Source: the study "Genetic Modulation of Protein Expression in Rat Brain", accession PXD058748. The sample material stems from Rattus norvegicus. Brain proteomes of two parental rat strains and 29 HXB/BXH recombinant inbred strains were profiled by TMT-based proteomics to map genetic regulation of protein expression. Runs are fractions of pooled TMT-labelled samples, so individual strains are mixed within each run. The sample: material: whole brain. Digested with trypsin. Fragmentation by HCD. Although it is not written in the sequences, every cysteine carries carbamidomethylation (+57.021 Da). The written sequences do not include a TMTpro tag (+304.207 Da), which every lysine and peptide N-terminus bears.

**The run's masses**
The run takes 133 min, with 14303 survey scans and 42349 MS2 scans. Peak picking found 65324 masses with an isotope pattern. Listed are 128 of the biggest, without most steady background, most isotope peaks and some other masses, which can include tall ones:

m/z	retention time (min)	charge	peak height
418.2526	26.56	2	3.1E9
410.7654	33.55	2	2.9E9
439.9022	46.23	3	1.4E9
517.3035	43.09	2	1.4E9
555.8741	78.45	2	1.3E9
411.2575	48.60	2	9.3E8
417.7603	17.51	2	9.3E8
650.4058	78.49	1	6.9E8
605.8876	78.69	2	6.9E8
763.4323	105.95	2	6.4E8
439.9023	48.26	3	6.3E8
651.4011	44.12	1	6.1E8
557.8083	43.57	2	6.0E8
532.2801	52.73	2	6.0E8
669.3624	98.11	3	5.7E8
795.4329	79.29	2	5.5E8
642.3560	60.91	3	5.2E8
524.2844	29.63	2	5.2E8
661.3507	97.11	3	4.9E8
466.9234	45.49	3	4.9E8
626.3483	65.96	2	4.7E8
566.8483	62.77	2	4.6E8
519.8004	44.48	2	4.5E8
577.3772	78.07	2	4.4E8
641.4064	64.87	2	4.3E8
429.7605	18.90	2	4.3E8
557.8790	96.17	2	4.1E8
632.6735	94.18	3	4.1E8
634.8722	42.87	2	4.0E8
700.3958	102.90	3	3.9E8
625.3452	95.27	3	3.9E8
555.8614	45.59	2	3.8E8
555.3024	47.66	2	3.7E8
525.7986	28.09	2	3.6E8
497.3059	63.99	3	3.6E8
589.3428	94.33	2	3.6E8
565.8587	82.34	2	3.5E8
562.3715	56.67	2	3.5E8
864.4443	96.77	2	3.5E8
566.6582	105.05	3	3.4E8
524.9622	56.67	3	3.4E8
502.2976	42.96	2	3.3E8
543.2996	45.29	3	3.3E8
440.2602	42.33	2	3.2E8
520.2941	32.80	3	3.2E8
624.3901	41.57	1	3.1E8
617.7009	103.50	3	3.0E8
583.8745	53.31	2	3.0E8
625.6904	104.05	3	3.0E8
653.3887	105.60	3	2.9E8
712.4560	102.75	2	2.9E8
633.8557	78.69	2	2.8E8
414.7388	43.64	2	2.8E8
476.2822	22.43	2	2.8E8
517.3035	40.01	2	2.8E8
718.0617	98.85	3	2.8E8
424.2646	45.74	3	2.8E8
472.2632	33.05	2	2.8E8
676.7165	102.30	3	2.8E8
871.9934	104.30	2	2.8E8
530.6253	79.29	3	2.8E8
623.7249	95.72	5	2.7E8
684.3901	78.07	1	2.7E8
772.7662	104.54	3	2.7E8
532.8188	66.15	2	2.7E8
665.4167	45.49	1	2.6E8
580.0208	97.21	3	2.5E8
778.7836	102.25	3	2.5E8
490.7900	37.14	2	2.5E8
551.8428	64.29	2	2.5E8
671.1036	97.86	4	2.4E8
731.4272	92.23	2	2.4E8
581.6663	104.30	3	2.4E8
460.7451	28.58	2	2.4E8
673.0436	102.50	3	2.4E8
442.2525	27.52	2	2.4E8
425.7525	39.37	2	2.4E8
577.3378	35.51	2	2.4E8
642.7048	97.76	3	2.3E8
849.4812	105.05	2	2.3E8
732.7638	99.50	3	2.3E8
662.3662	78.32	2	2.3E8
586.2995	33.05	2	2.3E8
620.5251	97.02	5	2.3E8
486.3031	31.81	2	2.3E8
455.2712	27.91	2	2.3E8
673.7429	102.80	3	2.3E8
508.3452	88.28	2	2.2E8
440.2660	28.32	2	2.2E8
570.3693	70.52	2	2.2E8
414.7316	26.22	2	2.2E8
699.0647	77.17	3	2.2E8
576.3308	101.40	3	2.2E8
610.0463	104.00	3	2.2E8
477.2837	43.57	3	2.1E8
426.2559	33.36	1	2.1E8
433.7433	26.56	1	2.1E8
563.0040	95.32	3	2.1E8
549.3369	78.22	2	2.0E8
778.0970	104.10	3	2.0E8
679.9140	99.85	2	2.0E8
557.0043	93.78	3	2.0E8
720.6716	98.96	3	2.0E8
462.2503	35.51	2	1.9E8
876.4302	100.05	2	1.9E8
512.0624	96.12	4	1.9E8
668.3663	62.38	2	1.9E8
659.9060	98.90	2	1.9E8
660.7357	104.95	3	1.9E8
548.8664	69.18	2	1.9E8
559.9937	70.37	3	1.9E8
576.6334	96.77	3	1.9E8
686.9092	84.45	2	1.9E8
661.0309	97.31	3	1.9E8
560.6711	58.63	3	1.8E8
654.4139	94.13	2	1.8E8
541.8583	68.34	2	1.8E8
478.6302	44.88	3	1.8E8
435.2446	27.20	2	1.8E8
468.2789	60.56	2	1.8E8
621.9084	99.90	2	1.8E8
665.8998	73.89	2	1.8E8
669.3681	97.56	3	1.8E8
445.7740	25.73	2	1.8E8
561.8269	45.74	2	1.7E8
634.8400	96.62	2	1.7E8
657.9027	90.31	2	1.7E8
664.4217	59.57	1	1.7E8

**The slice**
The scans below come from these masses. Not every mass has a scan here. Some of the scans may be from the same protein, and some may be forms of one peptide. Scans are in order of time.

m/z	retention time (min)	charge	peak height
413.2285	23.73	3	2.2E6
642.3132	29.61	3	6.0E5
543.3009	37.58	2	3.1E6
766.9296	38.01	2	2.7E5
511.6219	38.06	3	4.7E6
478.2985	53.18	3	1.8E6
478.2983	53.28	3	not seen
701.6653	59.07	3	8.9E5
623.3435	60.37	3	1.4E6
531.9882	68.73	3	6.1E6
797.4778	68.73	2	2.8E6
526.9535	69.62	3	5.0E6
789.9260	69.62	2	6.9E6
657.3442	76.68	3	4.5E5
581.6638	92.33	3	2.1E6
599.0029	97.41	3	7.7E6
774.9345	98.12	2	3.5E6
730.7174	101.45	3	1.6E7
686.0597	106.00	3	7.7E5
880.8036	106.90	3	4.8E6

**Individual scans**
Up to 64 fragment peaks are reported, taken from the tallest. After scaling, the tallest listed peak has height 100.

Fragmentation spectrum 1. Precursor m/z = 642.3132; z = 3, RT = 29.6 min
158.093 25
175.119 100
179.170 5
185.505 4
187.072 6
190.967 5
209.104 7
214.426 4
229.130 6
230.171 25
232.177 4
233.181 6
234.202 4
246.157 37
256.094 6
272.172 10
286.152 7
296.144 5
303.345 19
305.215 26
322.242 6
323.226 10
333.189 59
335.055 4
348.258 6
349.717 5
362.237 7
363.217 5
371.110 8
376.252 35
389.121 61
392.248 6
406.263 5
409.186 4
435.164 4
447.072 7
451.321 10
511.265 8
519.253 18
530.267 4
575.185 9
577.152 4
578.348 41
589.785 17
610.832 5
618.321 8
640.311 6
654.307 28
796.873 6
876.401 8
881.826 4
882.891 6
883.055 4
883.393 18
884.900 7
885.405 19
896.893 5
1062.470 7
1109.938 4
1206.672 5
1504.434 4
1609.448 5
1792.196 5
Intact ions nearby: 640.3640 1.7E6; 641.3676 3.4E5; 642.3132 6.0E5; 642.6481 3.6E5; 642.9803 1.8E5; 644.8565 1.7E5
Annotated peaks:
175.119: y1 +R
246.157: y2 +A
333.189: y3 +S
519.253: y5 +AD
618.321: y6 +V
876.401: y8 +EE
1062.470: y10 +GE
589.785: b8^2+
654.307: b9^2+ +E
796.873: b12^2+ +VAD
158.093: y1-NH3
229.130: y2-NH3
305.215: intact tag
Proposed peptide: RESGEGEEEVADSAR, probability 99%
Source protein: Leucine rich repeat containing 47 (Lrrc47, F1LT49)

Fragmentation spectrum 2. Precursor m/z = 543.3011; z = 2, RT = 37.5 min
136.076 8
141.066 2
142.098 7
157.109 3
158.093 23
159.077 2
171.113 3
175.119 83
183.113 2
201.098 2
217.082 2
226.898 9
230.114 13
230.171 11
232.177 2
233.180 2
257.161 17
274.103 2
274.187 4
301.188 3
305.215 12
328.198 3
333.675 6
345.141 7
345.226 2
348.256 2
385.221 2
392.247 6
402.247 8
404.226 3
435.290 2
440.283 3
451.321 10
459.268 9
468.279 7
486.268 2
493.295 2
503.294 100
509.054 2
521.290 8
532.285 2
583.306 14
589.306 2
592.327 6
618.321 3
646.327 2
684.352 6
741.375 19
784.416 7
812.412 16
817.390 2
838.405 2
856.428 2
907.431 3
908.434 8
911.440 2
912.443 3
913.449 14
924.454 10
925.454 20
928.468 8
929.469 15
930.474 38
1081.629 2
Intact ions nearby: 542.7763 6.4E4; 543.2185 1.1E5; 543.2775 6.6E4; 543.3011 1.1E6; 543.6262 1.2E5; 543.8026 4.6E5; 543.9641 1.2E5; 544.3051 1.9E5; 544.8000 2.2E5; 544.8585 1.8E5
Annotated peaks:
175.119: y1 +R
274.187: y2 +V
345.226: y3 +A
402.247: y4 +G
503.294: y5 +T
618.321: y6 +D
468.279: b1 +Y
583.306: b2 +D
684.352: b3 +T
741.375: b4 +G
812.412: b5 +A
157.109: y1-H2O
158.093: y1-NH3
257.161: y2-NH3
328.198: y3-NH3
385.221: y4-NH3
486.268: y5-NH3
440.283: a1
784.416: a5
141.066: int TG-H2O
159.077: int TG
171.113: int AV
217.082: int DT
230.114: int TGA
274.103: int DTG
345.141: int DTGA
136.076: immonium Y
305.215: intact tag
Proposed peptide: YDTGAVR, probability 99%
Source protein: E3 SUMO-protein ligase RanBP2 (Ranbp2, A0A8I5YC36)

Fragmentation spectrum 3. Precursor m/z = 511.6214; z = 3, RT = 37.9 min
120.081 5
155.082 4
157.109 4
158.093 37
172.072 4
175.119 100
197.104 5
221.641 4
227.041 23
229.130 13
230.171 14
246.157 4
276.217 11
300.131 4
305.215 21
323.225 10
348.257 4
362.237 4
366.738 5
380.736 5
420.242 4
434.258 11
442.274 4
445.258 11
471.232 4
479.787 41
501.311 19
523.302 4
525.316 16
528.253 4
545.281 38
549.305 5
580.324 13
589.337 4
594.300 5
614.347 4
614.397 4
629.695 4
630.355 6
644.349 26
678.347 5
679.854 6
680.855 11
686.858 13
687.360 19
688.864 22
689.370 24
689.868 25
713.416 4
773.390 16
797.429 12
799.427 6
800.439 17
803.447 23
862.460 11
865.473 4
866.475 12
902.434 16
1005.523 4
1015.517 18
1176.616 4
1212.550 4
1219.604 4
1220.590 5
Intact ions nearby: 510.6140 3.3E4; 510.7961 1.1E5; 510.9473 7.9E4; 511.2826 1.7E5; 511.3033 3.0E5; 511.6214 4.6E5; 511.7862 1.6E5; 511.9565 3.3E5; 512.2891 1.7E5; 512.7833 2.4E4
Annotated peaks:
175.119: y1 +R
246.157: y2 +A
545.281: y5 +GNQ
644.349: y6 +V
773.390: y7 +E
902.434: y8 +E
1015.517: y9 +L
362.237: b1 +G
380.736: b4^2+ +RLE
445.258: b5^2+ +E
523.302: b7^2+ +VG
580.324: b8^2+ +N
157.109: y1-H2O
158.093: y1-NH3
229.130: y2-NH3
471.232: y4-NH3
528.253: y5-NH3
501.311: b2-NH3
614.397: b3-NH3
172.072: int GN
300.131: int GNQ
305.215: intact tag
Proposed peptide: GRLEEVGNQAR, probability 99%
Source protein: Apolipoprotein E (Apoe, P02650)

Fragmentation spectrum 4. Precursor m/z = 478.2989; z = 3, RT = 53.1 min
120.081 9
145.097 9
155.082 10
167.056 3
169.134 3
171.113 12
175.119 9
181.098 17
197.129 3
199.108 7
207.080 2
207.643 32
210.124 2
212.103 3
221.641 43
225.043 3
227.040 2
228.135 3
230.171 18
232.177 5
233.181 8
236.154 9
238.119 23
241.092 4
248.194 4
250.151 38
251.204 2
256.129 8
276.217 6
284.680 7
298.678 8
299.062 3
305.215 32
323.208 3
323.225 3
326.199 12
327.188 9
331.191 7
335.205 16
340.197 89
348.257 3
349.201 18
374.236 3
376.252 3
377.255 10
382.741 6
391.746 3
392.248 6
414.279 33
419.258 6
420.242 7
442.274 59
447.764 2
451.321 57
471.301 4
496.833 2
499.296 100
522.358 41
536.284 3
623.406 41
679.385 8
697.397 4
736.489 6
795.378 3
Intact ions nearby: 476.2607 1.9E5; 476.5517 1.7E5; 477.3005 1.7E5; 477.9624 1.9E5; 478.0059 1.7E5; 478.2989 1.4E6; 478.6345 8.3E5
Annotated peaks:
451.321: y1 +K
522.358: y2 +A
623.406: y3 +T
736.489: y4 +I
442.274: b1 +H
221.641: b1^2+
499.296: b2 +G
250.151: b2^2+
298.678: b3^2+ +P
697.397: b4 +T
349.201: b4^2+
679.385: b4-H2O
340.197: b4-H2O^2+
414.279: a1
471.301: a2
155.082: int GP
171.113: int PT-CO
181.098: int PT-H2O
199.108: int PT
238.119: int GPT-H2O
256.129: int GPT
305.215: intact tag
Proposed peptide: HGPTITAK, probability 99%
Source protein: Protein AMBP (Ambp, Q64240)

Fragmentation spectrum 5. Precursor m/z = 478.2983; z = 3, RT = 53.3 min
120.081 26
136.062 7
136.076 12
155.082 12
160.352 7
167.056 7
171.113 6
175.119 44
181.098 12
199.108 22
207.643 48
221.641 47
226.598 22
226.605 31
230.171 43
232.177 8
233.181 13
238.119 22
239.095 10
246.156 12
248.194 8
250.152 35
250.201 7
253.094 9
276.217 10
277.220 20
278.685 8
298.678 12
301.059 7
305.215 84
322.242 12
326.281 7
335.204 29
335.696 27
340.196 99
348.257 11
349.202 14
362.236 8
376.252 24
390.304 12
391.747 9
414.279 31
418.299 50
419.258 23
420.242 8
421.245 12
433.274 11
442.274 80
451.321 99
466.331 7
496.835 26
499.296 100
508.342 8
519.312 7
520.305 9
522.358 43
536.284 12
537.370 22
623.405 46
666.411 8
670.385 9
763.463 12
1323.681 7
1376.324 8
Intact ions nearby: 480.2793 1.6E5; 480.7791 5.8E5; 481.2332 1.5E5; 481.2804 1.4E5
Same precursor as scan 4 and at about the same time. Recurring here: that scan's b1^2+, b2, b2^2+, b3^2+, b4^2+, y1, y2 and y3.
Annotated peaks:
451.321: y1 +K
522.358: y2 +A
623.405: y3 +T
442.274: b1 +H
221.641: b1^2+
499.296: b2 +G
250.152: b2^2+
298.678: b3^2+ +P
349.202: b4^2+ +T
340.196: b4-H2O^2+
414.279: a1
155.082: int GP
171.113: int PT-CO
181.098: int PT-H2O
199.108: int PT
305.215: intact tag
Proposed peptide: HGPTITAK, probability 98%
Source protein: Protein AMBP (Ambp, Q64240)

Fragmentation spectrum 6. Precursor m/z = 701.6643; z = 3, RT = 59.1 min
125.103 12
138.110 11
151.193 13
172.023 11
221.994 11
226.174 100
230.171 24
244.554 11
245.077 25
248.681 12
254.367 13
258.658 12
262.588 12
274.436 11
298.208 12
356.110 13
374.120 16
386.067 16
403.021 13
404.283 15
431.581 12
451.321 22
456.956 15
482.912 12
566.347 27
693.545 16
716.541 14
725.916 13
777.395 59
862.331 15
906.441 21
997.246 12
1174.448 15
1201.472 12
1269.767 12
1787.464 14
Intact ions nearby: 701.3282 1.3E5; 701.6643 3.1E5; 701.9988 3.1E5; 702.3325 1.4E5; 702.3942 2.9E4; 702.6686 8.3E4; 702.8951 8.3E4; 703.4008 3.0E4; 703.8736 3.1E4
Annotated peaks:
451.321: y1 +K
566.347: y2 +D
404.283: b1 +V
777.395: b4 +EED
906.441: b5 +E
356.110: int EED-H2O
374.120: int EED
Proposed peptide: VEEDEEEDEEDK, probability 90%
Source protein: SNF-related serine/threonine-protein kinase (Snrk, Q63553)

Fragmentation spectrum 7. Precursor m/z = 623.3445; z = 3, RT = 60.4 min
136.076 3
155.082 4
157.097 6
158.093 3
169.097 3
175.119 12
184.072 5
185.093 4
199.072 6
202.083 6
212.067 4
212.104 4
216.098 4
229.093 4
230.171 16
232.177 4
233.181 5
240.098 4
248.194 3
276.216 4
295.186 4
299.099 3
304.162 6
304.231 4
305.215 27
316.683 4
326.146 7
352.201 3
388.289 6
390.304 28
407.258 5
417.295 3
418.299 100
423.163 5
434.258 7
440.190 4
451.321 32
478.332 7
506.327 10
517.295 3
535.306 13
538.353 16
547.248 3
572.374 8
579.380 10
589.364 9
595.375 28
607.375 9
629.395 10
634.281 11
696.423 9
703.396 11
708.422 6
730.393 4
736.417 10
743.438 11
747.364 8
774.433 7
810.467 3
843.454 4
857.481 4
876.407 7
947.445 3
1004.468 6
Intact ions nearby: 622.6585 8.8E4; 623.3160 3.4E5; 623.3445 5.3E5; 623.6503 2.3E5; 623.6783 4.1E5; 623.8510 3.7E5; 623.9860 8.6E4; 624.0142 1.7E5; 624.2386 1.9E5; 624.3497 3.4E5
Annotated peaks:
451.321: y1 +K
538.353: y2 +S
595.375: y3 +G
696.423: y4 +T
810.467: y5 +N
418.299: b1 +L
572.374: b3 +PG
629.395: b4 +G
743.438: b5 +N
857.481: b6 +N
390.304: a1
155.082: int PG
184.072: int NS-H2O
202.083: int NS
212.104: int PGG
216.098: int NT
229.093: int NN
326.146: int PGGN
440.190: int PGGNN
305.215: intact tag
Proposed peptide: LPGGNNSNNTGSK, probability 99%
Source protein: RCG53354 (rCG_53354, A6JMY4)

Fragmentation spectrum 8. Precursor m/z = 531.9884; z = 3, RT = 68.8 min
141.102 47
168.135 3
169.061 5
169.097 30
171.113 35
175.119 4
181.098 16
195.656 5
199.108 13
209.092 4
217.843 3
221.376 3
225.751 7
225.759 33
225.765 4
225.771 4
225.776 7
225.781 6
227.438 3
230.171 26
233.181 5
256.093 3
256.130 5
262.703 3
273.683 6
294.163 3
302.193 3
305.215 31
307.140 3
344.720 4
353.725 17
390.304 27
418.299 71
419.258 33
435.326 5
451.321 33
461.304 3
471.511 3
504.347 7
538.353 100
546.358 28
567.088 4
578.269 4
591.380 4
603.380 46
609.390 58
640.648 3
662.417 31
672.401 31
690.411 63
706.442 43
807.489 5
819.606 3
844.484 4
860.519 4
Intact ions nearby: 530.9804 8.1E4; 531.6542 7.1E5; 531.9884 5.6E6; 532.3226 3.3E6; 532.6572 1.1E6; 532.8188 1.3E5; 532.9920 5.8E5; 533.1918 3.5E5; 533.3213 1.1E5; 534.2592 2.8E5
Annotated peaks:
451.321: y1 +K
538.353: y2 +S
609.390: y3 +A
706.442: y4 +P
353.725: y4^2+
807.489: y5 +T
418.299: b1 +I
546.358: b2 +Q
603.380: b3 +G
690.411: b4 +S
591.380: y3-H2O
344.720: y4-H2O^2+
672.401: b4-H2O
390.304: a1
662.417: a4
141.102: int PA-CO
169.097: int PA
171.113: int PT-CO
181.098: int PT-H2O
199.108: int PT
256.130: int PAS
305.215: intact tag
Proposed peptide: IQGSPTPASK, probability 99%
Source protein: Caskin-1 (Caskin1, Q8VHK2)

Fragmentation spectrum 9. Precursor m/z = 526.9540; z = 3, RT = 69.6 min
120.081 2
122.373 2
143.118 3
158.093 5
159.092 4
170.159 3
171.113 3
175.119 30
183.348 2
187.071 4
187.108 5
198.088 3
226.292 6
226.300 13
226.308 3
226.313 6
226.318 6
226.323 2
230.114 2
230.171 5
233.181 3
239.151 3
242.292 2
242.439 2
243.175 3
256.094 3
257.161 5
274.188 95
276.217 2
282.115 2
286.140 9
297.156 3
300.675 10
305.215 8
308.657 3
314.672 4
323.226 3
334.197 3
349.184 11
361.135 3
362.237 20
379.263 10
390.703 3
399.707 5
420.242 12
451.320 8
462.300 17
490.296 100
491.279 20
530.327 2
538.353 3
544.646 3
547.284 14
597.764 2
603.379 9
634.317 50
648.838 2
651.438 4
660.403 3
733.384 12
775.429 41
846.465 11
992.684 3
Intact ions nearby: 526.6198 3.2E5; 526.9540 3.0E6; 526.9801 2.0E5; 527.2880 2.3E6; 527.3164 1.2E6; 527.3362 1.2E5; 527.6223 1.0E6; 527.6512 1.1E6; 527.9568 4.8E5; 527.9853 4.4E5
Annotated peaks:
175.119: y1 +R
274.188: y2 +V
547.284: y5 +GTD
634.317: y6 +S
733.384: y7 +V
362.237: b1 +G
490.296: b2 +Q
603.379: b3 +L
660.403: b4 +G
775.429: b5 +D
846.465: b6 +A
158.093: y1-NH3
257.161: y2-NH3
308.657: y6-H2O^2+
462.300: a2
143.118: int LG-CO
171.113: int LG
187.071: int DA
187.108: int VS
286.140: int LGD
361.135: int SGTD
305.215: intact tag
Proposed peptide: GQLGDAVSGTDVR, probability 99%
Source protein: LIM and calponin homology domains 1 (Limch1, A0A8I5XVC5)

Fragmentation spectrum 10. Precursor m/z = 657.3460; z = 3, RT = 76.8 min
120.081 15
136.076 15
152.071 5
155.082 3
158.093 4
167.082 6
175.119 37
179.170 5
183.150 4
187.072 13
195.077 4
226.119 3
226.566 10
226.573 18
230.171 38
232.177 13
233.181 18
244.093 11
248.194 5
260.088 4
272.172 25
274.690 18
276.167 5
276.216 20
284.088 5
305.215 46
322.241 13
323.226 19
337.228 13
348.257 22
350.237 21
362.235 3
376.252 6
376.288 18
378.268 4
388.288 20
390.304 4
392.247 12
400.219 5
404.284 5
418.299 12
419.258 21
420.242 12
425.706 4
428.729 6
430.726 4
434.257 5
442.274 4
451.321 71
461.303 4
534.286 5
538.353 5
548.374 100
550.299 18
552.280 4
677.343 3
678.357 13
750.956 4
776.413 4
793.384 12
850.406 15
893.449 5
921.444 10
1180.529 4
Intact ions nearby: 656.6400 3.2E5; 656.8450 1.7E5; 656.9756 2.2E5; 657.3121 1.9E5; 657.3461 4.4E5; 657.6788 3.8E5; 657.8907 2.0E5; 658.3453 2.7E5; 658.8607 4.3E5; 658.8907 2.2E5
Annotated peaks:
451.321: y1 +K
548.374: y2 +P
274.690: y2^2+
419.258: b1 +N
550.299: b2 +M
678.357: b3 +Q
793.384: b4 +D
850.406: b5 +G
921.444: b6 +A
1180.529: b9 +SDG
893.449: a6
244.093: int DGA
260.088: int SDG
305.215: intact tag
Proposed peptide: NMQDGASDGEIPK, probability 99%
Source protein: Katanin p60 ATPase-containing subunit A-like 1 (Katnal1, Q5XIK7)

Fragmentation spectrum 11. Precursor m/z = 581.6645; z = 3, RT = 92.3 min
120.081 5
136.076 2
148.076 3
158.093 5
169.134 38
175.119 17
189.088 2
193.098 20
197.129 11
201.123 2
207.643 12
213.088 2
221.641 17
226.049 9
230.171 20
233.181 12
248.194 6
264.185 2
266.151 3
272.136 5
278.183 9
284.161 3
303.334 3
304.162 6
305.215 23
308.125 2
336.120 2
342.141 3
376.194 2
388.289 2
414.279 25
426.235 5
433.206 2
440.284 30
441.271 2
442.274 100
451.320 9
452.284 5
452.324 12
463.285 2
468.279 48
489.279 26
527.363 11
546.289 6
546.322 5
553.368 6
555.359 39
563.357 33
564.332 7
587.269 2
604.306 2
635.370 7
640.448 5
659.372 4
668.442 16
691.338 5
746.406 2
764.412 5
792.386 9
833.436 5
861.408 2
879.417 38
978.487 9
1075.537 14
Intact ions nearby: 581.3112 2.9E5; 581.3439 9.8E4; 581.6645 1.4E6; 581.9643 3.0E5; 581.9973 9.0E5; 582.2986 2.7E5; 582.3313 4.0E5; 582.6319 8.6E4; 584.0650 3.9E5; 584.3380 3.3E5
Annotated peaks:
175.119: y1 +R
376.194: y3 +SN
489.279: y4 +L
604.306: y5 +D
691.338: y6 +S
792.386: y7 +T
879.417: y8 +S
978.487: y9 +V
1075.537: y10 +P
442.274: b1 +H
221.641: b1^2+
555.359: b2 +L
278.183: b2^2+
668.442: b3 +L
158.093: y1-NH3
272.136: y2-NH3
861.408: y8-H2O
414.279: a1
527.363: a2
640.448: a3
169.134: int PV-CO
189.088: int ST
197.129: int PV
201.123: int LS
266.151: int PVS-H2O
284.161: int PVS
587.269: int PVSTSD
305.215: intact tag
Proposed peptide: HLLPVSTSDLSNR, probability 99%
Source protein: Solute carrier family 35 member E1 (Slc35e1, P0C6B1)
Further peaks fit a co-eluting peptide: TGTAEM[Oxidation]SSILEER (3+), giving y2 304.162, y3 433.206, b2 463.285, y4 546.289, b3 564.332, b4 635.370, y5 659.372, y6 746.406, b5 764.412, y7 833.436

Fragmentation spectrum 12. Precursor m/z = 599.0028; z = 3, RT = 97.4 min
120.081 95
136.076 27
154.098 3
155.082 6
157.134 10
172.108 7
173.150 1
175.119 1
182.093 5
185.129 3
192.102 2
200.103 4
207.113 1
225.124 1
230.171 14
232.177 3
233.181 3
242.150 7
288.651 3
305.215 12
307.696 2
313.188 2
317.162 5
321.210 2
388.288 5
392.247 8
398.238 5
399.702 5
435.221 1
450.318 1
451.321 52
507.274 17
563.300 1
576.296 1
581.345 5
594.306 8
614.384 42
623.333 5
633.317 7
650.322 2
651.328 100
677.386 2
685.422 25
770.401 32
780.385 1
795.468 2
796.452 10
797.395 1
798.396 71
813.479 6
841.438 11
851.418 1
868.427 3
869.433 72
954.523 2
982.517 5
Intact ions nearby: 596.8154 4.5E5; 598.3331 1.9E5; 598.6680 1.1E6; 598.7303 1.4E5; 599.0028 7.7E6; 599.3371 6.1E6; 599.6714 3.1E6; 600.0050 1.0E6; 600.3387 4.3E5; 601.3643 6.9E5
Annotated peaks:
451.321: y1 +K
614.384: y2 +Y
307.696: y2^2+
685.422: y3 +A
813.479: y4 +Q
392.247: b1 +S
507.274: b2 +D
594.306: b3 +S
651.328: b4 +G
798.396: b5 +F
869.433: b6 +A
982.517: b7 +I
795.468: y4-H2O
796.452: y4-NH3
576.296: b3-H2O
633.317: b4-H2O
780.385: b5-H2O
851.418: b6-H2O
623.333: a4
770.401: a5
841.438: a6
954.523: a7
157.134: int AI-CO
172.108: int QA-CO
185.129: int AI
200.103: int QA
242.150: int IQ
313.188: int AIQ
120.081: immonium F
136.076: immonium Y
305.215: intact tag
Proposed peptide: SDSGFAIQAYK, probability 99%
Source protein: Putative monooxygenase p33MONOX (P33monox, Q5U2R6)

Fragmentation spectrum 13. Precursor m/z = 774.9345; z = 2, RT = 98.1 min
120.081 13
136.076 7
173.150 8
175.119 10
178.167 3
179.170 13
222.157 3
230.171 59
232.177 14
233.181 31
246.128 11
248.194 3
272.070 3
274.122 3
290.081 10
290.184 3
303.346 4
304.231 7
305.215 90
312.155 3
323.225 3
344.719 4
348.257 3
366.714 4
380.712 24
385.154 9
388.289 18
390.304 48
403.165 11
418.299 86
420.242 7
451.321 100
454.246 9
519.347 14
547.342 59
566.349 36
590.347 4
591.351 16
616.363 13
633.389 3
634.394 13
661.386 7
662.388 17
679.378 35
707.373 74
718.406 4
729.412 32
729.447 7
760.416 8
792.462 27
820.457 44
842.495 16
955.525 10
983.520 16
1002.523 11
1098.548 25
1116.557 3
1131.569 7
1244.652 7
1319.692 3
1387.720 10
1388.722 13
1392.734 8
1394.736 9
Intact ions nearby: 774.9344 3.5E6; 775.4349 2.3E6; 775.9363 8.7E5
Annotated peaks:
451.321: y1 +K
566.349: y2 +D
729.412: y3 +Y
842.495: y4 +L
1002.523: y5 +C
1131.569: y6 +E
418.299: b1 +L
547.342: b2 +E
707.373: b3 +C
820.457: b4 +L
983.520: b5 +Y
1098.548: b6 +D
390.304: a1
519.347: a2
679.378: a3
792.462: a4
955.525: a5
246.128: int CL-CO
272.070: int EC-H2O
274.122: int CL
290.081: int EC
385.154: int ECL-H2O
403.165: int ECL
136.076: immonium Y
305.215: intact tag
Proposed peptide: LECLYDK, probability 99%
Source protein: Protein transport protein Sec31A (Sec31a, Q9Z2Q1)

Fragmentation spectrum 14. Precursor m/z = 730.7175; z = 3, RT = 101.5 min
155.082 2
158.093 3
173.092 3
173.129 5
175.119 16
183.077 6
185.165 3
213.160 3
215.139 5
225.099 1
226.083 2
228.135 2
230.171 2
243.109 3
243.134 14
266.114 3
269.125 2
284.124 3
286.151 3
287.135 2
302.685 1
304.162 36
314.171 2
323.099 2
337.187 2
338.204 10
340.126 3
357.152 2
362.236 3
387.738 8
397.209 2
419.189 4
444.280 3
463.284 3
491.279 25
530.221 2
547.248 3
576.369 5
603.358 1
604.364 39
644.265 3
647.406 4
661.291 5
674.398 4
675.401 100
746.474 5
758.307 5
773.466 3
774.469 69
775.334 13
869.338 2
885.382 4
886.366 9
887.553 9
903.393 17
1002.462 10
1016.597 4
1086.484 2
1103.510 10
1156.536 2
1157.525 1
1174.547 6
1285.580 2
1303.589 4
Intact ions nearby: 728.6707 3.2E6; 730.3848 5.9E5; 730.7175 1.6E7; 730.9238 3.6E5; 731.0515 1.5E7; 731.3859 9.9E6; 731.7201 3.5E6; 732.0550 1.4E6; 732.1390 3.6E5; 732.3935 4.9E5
Annotated peaks:
175.119: y1 +R
304.162: y2 +E
419.189: y3 +D
547.248: y4 +Q
661.291: y5 +N
775.334: y6 +N
903.393: y7 +Q
1002.462: y8 +V
1103.510: y9 +T
1174.547: y10 +A
1303.589: y11 +E
362.236: b1 +G
491.279: b2 +E
604.364: b3 +I
675.401: b4 +A
774.469: b5 +V
887.553: b6 +L
1016.597: b7 +E
158.093: y1-NH3
286.151: y2-H2O
287.135: y2-NH3
530.221: y4-NH3
644.265: y5-NH3
758.307: y6-NH3
885.382: y7-H2O
886.366: y7-NH3
1086.484: y9-NH3
1156.536: y10-H2O
1157.525: y10-NH3
1285.580: y11-H2O
463.284: a2
576.369: a3
647.406: a4
746.474: a5
155.082: int AT-H2O
173.092: int AT
185.165: int VL-CO
213.160: int VL
215.139: int EI-CO
228.135: int VQ
243.109: int QN
243.134: int EI
314.171: int EIA
357.152: int QNN
Proposed peptide: GEIAVLEATVQNNQDER, probability 99%
Source protein: Early endosome antigen 1 (Eea1, A0A8I6AIN6)

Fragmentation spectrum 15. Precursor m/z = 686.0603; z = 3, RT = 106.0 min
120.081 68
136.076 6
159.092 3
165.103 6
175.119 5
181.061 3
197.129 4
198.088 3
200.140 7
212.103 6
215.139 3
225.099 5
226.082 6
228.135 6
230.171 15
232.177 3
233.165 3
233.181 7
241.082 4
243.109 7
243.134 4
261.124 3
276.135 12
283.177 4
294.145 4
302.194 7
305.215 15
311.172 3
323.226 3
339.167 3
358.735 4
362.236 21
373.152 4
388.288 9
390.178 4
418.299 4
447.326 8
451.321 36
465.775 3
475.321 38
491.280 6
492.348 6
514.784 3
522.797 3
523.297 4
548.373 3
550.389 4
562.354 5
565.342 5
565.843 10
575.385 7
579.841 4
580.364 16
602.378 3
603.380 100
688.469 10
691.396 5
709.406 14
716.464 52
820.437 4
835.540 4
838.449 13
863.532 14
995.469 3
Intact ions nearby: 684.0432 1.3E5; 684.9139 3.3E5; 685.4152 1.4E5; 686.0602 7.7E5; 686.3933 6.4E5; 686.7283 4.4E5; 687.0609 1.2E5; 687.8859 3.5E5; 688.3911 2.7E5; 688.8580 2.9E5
Annotated peaks:
451.321: y1 +K
580.364: y2 +E
709.406: y3 +E
838.449: y4 +E
362.236: b1 +G
475.321: b2 +I
603.380: b3 +Q
716.464: b4 +I
863.532: b5 +F
562.354: y2-H2O
691.396: y3-H2O
820.437: y4-H2O
447.326: a2
575.385: a3
688.469: a4
835.540: a5
200.140: int NL-CO
215.139: int LE-CO
228.135: int NL
243.109: int QN
243.134: int LE
276.135: int FQ
390.178: int FQN
120.081: immonium F
305.215: intact tag
Proposed peptide: GIQIFQNLEEEK, probability 99%
Source protein: FERM domain-containing protein 6 (Frmd6, Q8VII0)

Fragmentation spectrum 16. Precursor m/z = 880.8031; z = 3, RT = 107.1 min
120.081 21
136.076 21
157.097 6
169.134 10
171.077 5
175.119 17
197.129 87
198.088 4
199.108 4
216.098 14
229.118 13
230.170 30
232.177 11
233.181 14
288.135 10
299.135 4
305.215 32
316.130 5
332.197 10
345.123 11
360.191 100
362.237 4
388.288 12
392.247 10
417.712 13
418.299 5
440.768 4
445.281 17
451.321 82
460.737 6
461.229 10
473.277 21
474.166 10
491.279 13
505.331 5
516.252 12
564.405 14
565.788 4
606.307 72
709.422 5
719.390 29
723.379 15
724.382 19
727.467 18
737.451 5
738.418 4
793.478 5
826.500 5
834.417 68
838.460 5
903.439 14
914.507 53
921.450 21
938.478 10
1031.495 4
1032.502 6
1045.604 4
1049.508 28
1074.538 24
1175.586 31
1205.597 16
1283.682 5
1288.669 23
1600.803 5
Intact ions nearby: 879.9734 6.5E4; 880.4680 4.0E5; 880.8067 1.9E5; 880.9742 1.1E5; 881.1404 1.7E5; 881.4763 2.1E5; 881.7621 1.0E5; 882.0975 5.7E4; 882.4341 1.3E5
Annotated peaks:
451.321: y1 +K
564.405: y2 +L
727.467: y3 +Y
362.237: b1 +G
491.279: b2 +E
606.307: b3 +D
719.390: b4 +L
834.417: b5 +D
921.450: b6 +S
1049.508: b7 +Q
1205.597: b9 +VG
903.439: b6-H2O
1031.495: b7-H2O
120.081: immonium F
136.076: immonium Y
305.215: intact tag
Proposed peptide: GEDLDSQVGVIDFSM[Oxidation]YLK, probability 90%
Source protein: Protein RUFY3 (Rufy3, Q5FVJ0)

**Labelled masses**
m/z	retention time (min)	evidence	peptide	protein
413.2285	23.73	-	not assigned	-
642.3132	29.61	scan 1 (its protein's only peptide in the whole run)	RESGEGEEEVADSAR	Lrrc47 (rests on one peptide)
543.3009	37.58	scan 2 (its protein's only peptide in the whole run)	YDTGAVR	Ranbp2 (rests on one peptide)
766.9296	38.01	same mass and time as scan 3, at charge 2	GRLEEVGNQAR	Apoe
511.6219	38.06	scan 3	GRLEEVGNQAR	Apoe
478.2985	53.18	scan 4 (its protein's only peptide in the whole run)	HGPTITAK	Ambp (rests on one peptide)
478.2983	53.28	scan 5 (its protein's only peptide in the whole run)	HGPTITAK	Ambp (rests on one peptide)
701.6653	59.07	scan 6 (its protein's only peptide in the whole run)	VEEDEEEDEEDK	Snrk (rests on one peptide)
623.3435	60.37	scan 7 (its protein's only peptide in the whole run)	LPGGNNSNNTGSK	RCG53354 (A6JMY4) (rests on one peptide)
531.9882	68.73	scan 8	IQGSPTPASK	Caskin1
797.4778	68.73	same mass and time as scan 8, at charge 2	IQGSPTPASK	Caskin1
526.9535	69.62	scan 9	GQLGDAVSGTDVR	Limch1
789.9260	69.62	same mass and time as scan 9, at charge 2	GQLGDAVSGTDVR	Limch1
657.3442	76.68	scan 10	NMQDGASDGEIPK	Katnal1
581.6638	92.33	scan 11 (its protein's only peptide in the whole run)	HLLPVSTSDLSNR	Slc35e1 (rests on one peptide)
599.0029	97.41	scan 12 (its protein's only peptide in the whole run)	SDSGFAIQAYK	P33monox (rests on one peptide)
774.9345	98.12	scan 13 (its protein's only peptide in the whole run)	LECLYDK	Sec31a (rests on one peptide)
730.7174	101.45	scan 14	GEIAVLEATVQNNQDER	Eea1
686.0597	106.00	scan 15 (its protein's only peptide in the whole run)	GIQIFQNLEEEK	Frmd6 (rests on one peptide)
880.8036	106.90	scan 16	GEDLDSQVGVIDFSM[Oxidation]YLK	Rufy3